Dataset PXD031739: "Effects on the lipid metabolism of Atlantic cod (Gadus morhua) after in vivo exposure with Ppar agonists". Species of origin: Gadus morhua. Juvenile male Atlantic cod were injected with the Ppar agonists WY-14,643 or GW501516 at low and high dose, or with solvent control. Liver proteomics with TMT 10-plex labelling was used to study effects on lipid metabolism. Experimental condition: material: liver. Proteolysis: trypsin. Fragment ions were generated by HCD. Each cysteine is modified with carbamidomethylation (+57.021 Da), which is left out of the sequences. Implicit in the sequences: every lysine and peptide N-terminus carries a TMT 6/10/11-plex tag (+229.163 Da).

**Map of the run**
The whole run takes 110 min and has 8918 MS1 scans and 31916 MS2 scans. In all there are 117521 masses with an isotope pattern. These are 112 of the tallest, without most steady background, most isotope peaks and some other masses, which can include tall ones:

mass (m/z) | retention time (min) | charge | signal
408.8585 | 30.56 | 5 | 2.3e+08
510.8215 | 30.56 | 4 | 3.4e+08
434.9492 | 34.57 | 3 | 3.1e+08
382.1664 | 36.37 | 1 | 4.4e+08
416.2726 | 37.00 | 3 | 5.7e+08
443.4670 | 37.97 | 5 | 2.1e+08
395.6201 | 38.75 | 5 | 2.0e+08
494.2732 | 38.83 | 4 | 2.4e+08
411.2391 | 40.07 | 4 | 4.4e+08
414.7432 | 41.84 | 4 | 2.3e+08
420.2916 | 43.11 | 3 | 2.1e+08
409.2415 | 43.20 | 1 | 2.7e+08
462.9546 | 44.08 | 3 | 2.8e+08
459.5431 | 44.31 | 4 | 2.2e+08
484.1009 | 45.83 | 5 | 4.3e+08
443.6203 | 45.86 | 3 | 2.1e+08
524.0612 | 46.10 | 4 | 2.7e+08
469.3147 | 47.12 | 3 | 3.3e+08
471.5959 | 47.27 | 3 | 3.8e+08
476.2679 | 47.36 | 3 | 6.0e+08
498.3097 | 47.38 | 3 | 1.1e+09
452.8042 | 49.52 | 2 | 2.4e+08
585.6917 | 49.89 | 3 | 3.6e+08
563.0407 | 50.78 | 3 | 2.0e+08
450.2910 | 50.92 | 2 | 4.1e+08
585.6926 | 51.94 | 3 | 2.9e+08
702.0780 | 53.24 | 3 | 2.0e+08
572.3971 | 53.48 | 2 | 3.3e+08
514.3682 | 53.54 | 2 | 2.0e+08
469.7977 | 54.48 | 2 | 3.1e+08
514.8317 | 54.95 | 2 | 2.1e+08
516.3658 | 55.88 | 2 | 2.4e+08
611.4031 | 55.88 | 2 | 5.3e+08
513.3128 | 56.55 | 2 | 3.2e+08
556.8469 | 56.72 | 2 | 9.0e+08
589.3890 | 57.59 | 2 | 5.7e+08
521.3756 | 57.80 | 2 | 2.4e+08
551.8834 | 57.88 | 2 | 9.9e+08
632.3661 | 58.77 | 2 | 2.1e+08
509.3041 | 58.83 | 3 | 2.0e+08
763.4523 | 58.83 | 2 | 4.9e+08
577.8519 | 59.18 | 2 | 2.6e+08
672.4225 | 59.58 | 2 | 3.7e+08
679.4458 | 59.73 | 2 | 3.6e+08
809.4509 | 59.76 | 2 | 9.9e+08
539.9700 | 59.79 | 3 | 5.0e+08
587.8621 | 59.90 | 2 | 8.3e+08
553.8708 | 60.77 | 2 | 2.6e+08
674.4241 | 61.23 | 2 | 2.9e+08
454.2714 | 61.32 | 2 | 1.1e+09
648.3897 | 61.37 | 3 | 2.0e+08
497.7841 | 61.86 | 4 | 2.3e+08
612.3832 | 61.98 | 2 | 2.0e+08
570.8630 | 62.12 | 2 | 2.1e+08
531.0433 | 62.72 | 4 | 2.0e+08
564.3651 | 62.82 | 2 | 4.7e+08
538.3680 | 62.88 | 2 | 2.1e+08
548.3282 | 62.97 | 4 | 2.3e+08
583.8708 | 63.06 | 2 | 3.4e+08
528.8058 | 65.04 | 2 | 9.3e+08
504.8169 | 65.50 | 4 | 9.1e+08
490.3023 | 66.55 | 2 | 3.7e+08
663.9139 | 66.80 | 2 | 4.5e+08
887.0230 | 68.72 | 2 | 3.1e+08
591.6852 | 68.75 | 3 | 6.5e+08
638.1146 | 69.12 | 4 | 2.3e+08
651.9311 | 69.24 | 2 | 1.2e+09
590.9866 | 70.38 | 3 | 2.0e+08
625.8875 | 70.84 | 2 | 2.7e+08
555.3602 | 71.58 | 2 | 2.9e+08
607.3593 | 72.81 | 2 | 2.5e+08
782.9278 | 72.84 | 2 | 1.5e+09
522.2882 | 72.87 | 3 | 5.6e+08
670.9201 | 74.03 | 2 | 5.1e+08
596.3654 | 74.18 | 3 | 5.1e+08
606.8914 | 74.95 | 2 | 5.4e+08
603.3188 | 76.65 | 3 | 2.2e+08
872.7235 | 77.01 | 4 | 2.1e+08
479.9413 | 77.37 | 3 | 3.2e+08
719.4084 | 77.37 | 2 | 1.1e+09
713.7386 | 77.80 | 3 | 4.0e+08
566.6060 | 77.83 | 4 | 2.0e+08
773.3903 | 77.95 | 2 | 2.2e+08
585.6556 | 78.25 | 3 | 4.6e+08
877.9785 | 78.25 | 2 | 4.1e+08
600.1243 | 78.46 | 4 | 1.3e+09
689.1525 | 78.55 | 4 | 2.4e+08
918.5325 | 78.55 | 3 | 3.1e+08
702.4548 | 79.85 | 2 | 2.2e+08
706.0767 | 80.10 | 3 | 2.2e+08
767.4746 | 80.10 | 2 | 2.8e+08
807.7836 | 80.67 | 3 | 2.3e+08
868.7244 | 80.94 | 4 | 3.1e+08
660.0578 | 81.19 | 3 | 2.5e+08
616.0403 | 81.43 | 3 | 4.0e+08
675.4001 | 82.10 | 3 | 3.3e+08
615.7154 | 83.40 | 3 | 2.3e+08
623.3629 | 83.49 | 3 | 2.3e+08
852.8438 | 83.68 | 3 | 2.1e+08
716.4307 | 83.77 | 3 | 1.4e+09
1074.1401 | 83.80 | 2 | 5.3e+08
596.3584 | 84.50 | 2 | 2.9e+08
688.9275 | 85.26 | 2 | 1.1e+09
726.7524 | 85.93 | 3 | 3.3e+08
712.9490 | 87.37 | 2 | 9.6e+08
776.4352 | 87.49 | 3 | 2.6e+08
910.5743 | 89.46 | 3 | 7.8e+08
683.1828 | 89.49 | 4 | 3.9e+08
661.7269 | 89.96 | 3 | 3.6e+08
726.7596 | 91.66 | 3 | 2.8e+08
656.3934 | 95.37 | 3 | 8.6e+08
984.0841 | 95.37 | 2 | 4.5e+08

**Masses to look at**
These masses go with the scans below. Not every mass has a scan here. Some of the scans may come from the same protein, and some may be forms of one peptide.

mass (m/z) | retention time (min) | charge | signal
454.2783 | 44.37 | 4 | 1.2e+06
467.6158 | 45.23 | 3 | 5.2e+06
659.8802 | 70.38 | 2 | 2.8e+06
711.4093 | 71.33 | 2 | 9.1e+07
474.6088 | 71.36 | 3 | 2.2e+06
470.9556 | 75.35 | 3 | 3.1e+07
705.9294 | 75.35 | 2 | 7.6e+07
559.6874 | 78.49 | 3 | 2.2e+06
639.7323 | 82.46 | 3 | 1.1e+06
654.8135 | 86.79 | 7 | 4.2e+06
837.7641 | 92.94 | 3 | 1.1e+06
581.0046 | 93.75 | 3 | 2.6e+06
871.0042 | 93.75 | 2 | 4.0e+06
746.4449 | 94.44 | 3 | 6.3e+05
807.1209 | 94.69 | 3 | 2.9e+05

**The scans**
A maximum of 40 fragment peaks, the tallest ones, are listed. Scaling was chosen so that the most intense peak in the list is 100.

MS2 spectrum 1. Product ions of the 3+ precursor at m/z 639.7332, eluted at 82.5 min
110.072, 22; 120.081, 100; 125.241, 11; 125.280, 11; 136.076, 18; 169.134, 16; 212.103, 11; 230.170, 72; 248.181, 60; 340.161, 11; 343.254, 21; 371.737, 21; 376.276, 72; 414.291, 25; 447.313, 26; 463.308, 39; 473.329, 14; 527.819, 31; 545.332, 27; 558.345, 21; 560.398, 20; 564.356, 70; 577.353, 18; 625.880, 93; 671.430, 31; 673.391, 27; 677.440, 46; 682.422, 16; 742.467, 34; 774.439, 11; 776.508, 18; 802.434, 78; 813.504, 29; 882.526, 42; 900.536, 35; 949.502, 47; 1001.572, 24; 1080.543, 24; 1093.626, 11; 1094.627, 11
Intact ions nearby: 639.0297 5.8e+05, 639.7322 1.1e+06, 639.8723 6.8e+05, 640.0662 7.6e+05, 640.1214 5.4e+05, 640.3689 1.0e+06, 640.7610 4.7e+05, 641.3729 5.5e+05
Likeliest peptide: IQSIAASLQVITSK (very high)
Protein: Serine/threonine-protein kinase TOR (A0A8C4ZA10)
Peak identities: y1+ = 376.276 | y2+ = 463.308 | y3+ = 564.356 | y4+ = 677.440 | y5+ = 776.508 | b1+ = 343.254 | b3+ = 558.345 | b4+ = 671.430 | b5+ = 742.467 | b6+ = 813.504 | b7+ = 900.536 | b7-H2O+ = 882.526 | tag ion = 230.170

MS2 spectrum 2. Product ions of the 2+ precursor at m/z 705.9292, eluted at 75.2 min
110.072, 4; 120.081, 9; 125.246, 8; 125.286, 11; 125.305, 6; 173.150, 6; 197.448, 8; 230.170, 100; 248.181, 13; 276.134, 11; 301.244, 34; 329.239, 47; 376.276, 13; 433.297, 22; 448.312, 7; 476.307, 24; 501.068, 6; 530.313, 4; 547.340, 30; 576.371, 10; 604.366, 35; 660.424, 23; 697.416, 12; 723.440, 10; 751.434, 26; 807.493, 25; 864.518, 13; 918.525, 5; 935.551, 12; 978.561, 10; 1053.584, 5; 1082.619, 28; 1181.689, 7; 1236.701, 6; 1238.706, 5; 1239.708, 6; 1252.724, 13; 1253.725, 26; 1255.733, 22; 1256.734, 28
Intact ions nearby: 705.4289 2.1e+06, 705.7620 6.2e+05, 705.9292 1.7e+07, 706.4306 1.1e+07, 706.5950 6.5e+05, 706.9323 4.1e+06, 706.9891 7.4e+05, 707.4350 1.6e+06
Likeliest peptide: VFQFLNGK (very high)
Protein: Large ribosomal subunit protein eL24 (RPL24, A0A8C5FSI8)
Peak identities: y1+ = 376.276 | y2+ = 433.297 | y3+ = 547.340 | y4+ = 660.424 | y5+ = 807.493 | y6+ = 935.551 | y7+ = 1082.619 | b1+ = 329.239 | b2+ = 476.307 | b3+ = 604.366 | b4+ = 751.434 | b5+ = 864.518 | b6+ = 978.561 | y3-NH3+ = 530.313 | y6-NH3+ = 918.525 | a1+ = 301.244 | a2+ = 448.312 | a3+ = 576.371 | a4+ = 723.440 | precursor-NH3++ = 697.416 | int. FQ = 276.134 | imm F = 120.081 | tag ion = 230.170

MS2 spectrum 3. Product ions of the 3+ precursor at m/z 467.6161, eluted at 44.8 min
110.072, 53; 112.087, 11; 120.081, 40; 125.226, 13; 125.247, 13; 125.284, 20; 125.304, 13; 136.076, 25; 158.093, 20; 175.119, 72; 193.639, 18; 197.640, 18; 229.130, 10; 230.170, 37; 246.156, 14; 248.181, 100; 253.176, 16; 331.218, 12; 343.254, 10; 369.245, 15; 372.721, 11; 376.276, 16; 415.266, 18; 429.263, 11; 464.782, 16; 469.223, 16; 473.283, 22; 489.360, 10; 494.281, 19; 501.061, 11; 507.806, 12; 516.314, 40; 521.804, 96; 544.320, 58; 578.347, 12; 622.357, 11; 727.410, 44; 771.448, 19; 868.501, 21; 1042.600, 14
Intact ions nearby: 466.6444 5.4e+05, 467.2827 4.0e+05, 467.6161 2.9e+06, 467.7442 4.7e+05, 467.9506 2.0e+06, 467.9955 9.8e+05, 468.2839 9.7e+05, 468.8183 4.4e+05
Likeliest peptide: RFPGGIANLAR (very high)
Protein: Alpha-galactosidase (A0A8C5AR41)
Peak identities: y1+ = 175.119 | y2+ = 246.156 | y4+ = 473.283 | y5+ = 544.320 | y8+ = 771.448 | y9+ = 868.501 | b1++ = 193.639 | b5++ = 372.721 | b6++ = 429.263 | b7++ = 464.782 | b8+ = 1042.600 | b8++ = 521.804 | b9++ = 578.347 | y1-NH3+ = 158.093 | y2-NH3+ = 229.130 | b2-NH3+ = 516.314 | b5-NH3+ = 727.410 | imm R-NH3 = 112.087 | imm F = 120.081 | tag ion = 230.170

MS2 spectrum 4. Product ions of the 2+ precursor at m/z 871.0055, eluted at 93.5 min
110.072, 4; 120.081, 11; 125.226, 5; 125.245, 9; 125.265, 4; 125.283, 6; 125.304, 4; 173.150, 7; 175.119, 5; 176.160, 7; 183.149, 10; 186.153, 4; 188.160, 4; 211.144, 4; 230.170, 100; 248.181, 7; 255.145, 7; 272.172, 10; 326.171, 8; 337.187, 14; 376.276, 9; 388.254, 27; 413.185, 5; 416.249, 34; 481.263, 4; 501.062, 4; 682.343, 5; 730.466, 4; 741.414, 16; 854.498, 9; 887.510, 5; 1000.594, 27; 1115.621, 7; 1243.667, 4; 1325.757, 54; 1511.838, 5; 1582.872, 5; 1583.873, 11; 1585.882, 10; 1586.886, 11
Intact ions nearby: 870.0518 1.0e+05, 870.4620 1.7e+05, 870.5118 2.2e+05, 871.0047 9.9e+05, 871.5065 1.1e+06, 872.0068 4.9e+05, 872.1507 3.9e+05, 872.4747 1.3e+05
Likeliest peptide: WPIDLFQNLLPR (very high)
Protein: Alpha-1,4 glucan phosphorylase (PYGM, A0A8C5CAC6)
Peak identities: y1+ = 175.119 | y2+ = 272.172 | y7+ = 887.510 | y8+ = 1000.594 | y9+ = 1115.621 | y11+ = 1325.757 | b1+ = 416.249 | b4+ = 741.414 | b5+ = 854.498 | b8+ = 1243.667 | y2-NH3+ = 255.145 | a1+ = 388.254 | int. PI-CO = 183.149 | int. PI = 211.144 | int. PID = 326.171 | imm F = 120.081 | tag ion = 230.170

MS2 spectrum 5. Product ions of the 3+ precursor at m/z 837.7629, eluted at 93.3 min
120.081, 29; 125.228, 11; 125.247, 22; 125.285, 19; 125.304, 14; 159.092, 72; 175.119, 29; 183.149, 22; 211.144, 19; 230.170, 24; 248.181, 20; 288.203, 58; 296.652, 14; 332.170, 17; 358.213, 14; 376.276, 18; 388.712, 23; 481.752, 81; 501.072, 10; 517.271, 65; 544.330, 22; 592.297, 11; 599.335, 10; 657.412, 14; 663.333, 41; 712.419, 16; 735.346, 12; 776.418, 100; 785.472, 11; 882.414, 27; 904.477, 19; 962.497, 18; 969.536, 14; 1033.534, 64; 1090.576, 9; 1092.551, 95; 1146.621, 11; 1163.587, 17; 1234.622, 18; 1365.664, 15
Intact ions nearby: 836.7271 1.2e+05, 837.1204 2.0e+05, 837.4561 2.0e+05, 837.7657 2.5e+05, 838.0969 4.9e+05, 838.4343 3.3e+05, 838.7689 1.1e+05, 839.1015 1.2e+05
Likeliest peptide: SQM(+15.99)ALWAIMAAPLFMSNDLR (very high)
Protein: Alpha-galactosidase (A0A8C5AR41)
Peak identities: y1+ = 175.119 | y2+ = 288.203 | y4+ = 517.271 | y6+ = 735.346 | y7+ = 882.414 | y9+ = 1092.551 | y10+ = 1163.587 | y11+ = 1234.622 | y12+ = 1365.664 | b3+ = 592.297 | b4+ = 663.333 | b5+ = 776.418 | b6+ = 962.497 | b7+ = 1033.534 | b8+ = 1146.621 | b4-CH4SO+ = 599.335 | b5-CH4SO+ = 712.419 | b7-CH4SO+ = 969.536 | int. PL-CO = 183.149 | int. PL = 211.144 | int. PLF = 358.213 | imm F = 120.081 | imm W = 159.092 | tag ion = 230.170

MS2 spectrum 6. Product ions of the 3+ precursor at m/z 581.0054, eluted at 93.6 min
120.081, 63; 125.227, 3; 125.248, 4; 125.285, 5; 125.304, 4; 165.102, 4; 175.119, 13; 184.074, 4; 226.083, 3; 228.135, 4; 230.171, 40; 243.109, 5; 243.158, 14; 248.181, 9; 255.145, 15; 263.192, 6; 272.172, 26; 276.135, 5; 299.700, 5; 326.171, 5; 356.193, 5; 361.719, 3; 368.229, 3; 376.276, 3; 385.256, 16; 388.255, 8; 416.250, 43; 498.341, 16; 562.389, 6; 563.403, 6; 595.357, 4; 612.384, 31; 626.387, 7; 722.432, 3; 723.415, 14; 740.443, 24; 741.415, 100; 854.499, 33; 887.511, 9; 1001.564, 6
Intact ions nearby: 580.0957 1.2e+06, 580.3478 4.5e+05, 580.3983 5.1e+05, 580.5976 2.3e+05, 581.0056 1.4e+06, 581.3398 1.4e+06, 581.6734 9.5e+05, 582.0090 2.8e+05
Same neutral mass as scan 4, in a different charge state and at about the same time. Shared peaks include that scan's b1+, b4+, b5+, y1+, y2+ and y7+.
Likeliest peptide: WPIDLFQNLLPR (very high)
Protein: Alpha-1,4 glucan phosphorylase (PYGM, A0A8C5CAC6)
Peak identities: y1+ = 175.119 | y2+ = 272.172 | y3+ = 385.256 | y4+ = 498.341 | y5+ = 612.384 | y6+ = 740.443 | y7+ = 887.511 | b1+ = 416.250 | b3+ = 626.387 | b4+ = 741.415 | b5+ = 854.499 | b6+ = 1001.564 | y2-NH3+ = 255.145 | y3-NH3+ = 368.229 | y5-NH3+ = 595.357 | a1+ = 388.255 | int. NL = 228.135 | int. QN = 243.109 | int. FQ = 276.135 | int. PID = 326.171 | int. QNL = 356.193 | imm F = 120.081 | tag ion = 230.171

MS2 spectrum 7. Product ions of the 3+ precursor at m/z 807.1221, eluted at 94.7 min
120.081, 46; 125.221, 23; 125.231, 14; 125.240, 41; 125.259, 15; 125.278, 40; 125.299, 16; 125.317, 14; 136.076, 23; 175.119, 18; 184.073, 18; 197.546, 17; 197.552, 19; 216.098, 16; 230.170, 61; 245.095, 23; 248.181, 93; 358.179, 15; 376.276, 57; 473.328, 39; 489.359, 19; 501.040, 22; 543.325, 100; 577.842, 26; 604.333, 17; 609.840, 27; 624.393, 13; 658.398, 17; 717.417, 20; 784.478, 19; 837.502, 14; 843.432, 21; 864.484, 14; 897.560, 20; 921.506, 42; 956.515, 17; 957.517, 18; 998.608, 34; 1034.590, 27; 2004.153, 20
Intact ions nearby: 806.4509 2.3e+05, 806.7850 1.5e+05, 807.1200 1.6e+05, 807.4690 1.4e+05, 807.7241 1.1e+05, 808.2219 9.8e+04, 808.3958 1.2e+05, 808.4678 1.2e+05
Likeliest peptide: VM(+15.99)QLFGLVNTLLANDPASLR with an M+2 precursor (high)
Protein: Serine/threonine-protein kinase TOR (A0A8C4ZA10)
Peak identities: y1+ = 175.119 | y5+ = 543.325 | y8+ = 843.432 | y9+ = 956.515 | b3+ = 604.333 | b4+ = 717.417 | b5+ = 864.484 | b6+ = 921.506 | b7+ = 1034.590 | imm F = 120.081 | tag ion = 230.170 | y9+ isotope = 957.517

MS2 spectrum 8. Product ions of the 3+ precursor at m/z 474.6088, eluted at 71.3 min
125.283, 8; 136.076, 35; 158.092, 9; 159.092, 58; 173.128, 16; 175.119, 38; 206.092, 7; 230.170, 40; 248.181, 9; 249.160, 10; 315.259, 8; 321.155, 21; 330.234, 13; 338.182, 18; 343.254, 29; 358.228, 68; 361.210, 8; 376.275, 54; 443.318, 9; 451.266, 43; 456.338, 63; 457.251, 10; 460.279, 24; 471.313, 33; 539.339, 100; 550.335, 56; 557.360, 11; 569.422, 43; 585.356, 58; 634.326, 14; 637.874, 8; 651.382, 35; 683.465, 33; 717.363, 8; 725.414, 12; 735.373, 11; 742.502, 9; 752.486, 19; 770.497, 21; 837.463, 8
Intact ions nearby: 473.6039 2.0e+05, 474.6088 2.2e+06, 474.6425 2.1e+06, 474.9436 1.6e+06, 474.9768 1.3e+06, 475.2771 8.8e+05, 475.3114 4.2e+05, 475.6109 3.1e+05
Likeliest peptide: QINWTVLYR (very high)
Protein: Large ribosomal subunit protein eL24 (RPL24, A0A8C5FSI8)
Peak identities: y1+ = 175.119 | y2+ = 338.182 | y3+ = 451.266 | y4+ = 550.335 | y5+ = 651.382 | y6+ = 837.463 | b1+ = 358.228 | b2+ = 471.313 | b3+ = 585.356 | y1-NH3+ = 158.092 | y2-NH3+ = 321.155 | a1+ = 330.234 | a2+ = 443.318 | a3+ = 557.360 | imm Y = 136.076 | imm W = 159.092 | tag ion = 230.170

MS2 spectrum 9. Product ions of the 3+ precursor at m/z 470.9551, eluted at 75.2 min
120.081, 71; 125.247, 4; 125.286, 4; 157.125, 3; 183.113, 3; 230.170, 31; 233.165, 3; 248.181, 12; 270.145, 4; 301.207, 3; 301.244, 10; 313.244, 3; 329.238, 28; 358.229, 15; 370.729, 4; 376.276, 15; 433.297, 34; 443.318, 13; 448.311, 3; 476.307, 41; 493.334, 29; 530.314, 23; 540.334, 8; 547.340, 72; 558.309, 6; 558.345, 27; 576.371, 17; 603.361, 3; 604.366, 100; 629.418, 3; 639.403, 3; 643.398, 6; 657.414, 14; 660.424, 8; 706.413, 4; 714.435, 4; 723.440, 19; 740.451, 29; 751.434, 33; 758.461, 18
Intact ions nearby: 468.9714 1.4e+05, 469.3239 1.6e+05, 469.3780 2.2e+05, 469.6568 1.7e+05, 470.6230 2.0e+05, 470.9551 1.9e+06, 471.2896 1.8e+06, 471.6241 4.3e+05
The same neutral mass as scan 2, at another charge and at about the same time. Shared peaks include scan 2's b1+, b2+, b3+, b4+, y1+, y2+, y3+ and y4+.
Likeliest peptide: VFQFLNGK (very high)
Protein: Large ribosomal subunit protein eL24 (RPL24, A0A8C5FSI8)
Peak identities: y1+ = 376.276 | y2+ = 433.297 | y3+ = 547.340 | y4+ = 660.424 | b1+ = 329.238 | b2+ = 476.307 | b3+ = 604.366 | b4+ = 751.434 | y3-NH3+ = 530.314 | y4-NH3+ = 643.398 | a1+ = 301.244 | a2+ = 448.311 | a3+ = 576.371 | a4+ = 723.440 | imm F = 120.081 | tag ion = 230.170

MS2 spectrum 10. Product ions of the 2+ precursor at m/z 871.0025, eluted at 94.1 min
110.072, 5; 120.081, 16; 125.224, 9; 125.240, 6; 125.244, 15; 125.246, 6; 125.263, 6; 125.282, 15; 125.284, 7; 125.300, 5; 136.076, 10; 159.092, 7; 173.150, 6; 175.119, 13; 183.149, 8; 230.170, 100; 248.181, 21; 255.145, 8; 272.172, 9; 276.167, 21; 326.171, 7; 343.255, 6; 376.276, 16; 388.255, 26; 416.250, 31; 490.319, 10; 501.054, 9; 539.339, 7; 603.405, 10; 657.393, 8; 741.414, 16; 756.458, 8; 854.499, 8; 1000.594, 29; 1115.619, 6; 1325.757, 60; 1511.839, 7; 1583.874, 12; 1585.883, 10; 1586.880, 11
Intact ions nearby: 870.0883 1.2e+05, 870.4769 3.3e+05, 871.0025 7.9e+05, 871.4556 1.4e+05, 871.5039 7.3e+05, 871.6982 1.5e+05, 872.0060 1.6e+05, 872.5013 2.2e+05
The same neutral mass as scan 6, in a different charge state. Recurring here: that scan's b1+, b4+, b5+, y1+ and y2+.
Likeliest peptide: WPIDLFQNLLPR (very high)
Protein: Alpha-1,4 glucan phosphorylase (PYGM, A0A8C5CAC6)
Peak identities: y1+ = 175.119 | y2+ = 272.172 | y8+ = 1000.594 | y9+ = 1115.619 | y11+ = 1325.757 | b1+ = 416.250 | b4+ = 741.414 | b5+ = 854.499 | y2-NH3+ = 255.145 | a1+ = 388.255 | int. PID = 326.171 | imm F = 120.081 | imm W = 159.092 | tag ion = 230.170

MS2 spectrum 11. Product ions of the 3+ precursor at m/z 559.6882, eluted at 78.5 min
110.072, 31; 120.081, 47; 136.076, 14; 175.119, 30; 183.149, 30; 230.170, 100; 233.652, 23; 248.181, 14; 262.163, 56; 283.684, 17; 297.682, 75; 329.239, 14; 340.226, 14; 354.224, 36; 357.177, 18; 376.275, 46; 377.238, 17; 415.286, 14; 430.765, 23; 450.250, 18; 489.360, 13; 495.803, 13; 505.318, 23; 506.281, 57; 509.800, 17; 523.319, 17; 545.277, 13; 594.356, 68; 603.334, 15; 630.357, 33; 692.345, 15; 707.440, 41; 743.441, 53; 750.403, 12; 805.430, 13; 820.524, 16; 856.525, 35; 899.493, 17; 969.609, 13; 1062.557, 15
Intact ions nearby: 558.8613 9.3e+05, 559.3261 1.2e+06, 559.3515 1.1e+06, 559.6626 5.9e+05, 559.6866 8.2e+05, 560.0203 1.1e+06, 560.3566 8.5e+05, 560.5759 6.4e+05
Likeliest peptide: VHGALLILNELVR with an M+1 precursor (very high)
Protein: Serine/threonine-protein kinase TOR (A0A8C4ZA10)
Peak identities: y1+ = 175.119 | y5+ = 630.357 | y6+ = 743.441 | y7+ = 856.525 | y8+ = 969.609 | b1+ = 329.239 | b2++ = 233.652 | b3+ = 523.319 | b3++ = 262.163 | b4+ = 594.356 | b4++ = 297.682 | b5+ = 707.440 | b5++ = 354.224 | b6+ = 820.524 | int. LNE = 357.177 | imm H = 110.072 | tag ion = 230.170

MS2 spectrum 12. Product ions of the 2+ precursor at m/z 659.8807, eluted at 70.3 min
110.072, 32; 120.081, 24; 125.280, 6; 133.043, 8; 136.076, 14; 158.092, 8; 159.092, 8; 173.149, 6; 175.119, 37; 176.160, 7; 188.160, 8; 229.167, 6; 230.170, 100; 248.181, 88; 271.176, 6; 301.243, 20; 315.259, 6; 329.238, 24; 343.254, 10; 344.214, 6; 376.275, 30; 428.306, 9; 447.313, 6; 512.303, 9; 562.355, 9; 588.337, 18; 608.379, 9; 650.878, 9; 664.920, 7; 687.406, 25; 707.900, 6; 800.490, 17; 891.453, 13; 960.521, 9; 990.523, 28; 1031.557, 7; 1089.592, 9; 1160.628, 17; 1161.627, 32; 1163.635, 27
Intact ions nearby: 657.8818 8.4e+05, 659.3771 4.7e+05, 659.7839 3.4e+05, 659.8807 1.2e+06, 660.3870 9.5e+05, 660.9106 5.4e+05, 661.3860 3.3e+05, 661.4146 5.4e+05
Likeliest peptide: VVCVLCALR (very high)
Protein: Tripartite motif containing 44 (trim44, A0A8C5BE05)
Peak identities: y1+ = 175.119 | y7+ = 891.453 | y8+ = 990.523 | b1+ = 329.238 | b2+ = 428.306 | b3+ = 588.337 | b4+ = 687.406 | b5+ = 800.490 | b6+ = 960.521 | b7+ = 1031.557 | y1-NH3+ = 158.092 | y2-NH3+ = 271.176 | a1+ = 301.243 | precursor-H2O++ = 650.878 | imm C(cam) = 133.043 | tag ion = 230.170

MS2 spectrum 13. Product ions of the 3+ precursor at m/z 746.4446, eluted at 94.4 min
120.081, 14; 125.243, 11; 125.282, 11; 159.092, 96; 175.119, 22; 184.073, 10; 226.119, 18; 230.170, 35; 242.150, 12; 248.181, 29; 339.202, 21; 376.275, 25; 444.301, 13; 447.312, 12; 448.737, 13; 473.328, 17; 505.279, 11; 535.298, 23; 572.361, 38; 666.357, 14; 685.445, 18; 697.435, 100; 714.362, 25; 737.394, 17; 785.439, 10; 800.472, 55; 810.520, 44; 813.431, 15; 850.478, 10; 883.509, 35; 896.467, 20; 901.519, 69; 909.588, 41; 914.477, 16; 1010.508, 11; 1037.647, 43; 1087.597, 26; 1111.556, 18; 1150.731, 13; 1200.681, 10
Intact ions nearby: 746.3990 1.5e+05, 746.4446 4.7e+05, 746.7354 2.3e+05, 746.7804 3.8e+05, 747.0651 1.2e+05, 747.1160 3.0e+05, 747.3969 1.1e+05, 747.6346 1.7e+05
Likeliest peptide: TIQIDTWLQVIPQLIAR (very high)
Protein: Serine/threonine-protein kinase TOR (A0A8C4ZA10)
Peak identities: y1+ = 175.119 | y6+ = 697.435 | y7+ = 810.520 | y8+ = 909.588 | y9+ = 1037.647 | y10+ = 1150.731 | b2+ = 444.301 | b3+ = 572.361 | b4+ = 685.445 | b5+ = 800.472 | b6+ = 901.519 | b7+ = 1087.597 | b8+ = 1200.681 | b6-H2O+ = 883.509 | int. PQ = 226.119 | int. IQ = 242.150 | int. IPQ = 339.202 | imm W = 159.092 | tag ion = 230.170
Likely co-fragmented peptide: DGPSAGVTIVTCLASLFSGR [z=3] - y6+ = 666.357 | b6+ = 714.362 | y7+ = 737.394 | b7+ = 813.431 | y8+ = 850.478 | b8+ = 914.477 | y9+ = 1010.508 | y10+ = 1111.556

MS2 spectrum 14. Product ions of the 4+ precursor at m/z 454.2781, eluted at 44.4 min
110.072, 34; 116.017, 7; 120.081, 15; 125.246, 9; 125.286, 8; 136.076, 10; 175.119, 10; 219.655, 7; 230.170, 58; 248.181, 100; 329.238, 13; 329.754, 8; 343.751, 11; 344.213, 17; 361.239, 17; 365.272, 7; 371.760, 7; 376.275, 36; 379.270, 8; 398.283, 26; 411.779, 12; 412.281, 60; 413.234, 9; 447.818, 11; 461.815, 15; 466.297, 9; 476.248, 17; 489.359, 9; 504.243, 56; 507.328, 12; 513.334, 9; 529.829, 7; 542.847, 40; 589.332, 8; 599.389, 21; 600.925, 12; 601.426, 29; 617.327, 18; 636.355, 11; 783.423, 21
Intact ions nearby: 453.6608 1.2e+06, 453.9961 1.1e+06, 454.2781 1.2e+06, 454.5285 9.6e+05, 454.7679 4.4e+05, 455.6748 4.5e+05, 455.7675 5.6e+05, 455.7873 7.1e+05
Likeliest peptide: unassigned

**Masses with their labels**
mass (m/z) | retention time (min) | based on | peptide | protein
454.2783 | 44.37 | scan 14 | unknown | -
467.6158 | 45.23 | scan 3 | RFPGGIANLAR | Alpha-galactosidase (A0A8C5AR41)
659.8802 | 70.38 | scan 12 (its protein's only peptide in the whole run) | VVCVLCALR | trim44 (rests on one peptide)
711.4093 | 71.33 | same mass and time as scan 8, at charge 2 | QINWTVLYR | RPL24
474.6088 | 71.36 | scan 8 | QINWTVLYR | RPL24
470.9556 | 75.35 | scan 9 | VFQFLNGK | RPL24
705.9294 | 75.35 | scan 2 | VFQFLNGK | RPL24
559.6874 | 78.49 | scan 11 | VHGALLILNELVR with an M+1 precursor | Serine/threonine-protein kinase TOR (A0A8C4ZA10)
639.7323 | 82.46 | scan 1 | IQSIAASLQVITSK | Serine/threonine-protein kinase TOR (A0A8C4ZA10)
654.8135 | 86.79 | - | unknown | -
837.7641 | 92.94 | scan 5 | SQM(+15.99)ALWAIMAAPLFMSNDLR | Alpha-galactosidase (A0A8C5AR41)
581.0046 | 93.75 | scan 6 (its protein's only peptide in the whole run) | WPIDLFQNLLPR | PYGM (rests on one peptide)
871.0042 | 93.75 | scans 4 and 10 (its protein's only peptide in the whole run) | WPIDLFQNLLPR | PYGM (rests on one peptide)
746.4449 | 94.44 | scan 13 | TIQIDTWLQVIPQLIAR | Serine/threonine-protein kinase TOR (A0A8C4ZA10)
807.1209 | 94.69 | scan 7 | VM(+15.99)QLFGLVNTLLANDPASLR with an M+2 precursor | Serine/threonine-protein kinase TOR (A0A8C4ZA10)

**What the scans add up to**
- Scans 1, 7, 11 and 13: 4 peptides of Serine/threonine-protein kinase TOR (A0A8C4ZA10). These scans cover residues 250-262, 1953-1969, 2177-2190 and 2222-2241 of its 2573 residues.
- Scans 2, 8 and 9: 2 peptides of Large ribosomal subunit protein eL24 (RPL24, A0A8C5FSI8). These scans cover residues 28-35 and 48-56 of its 157 residues.
- Scans 3 and 5: 2 peptides of Alpha-galactosidase (A0A8C5AR41). These scans cover residues 189-199 and 360-379 of its 525 residues.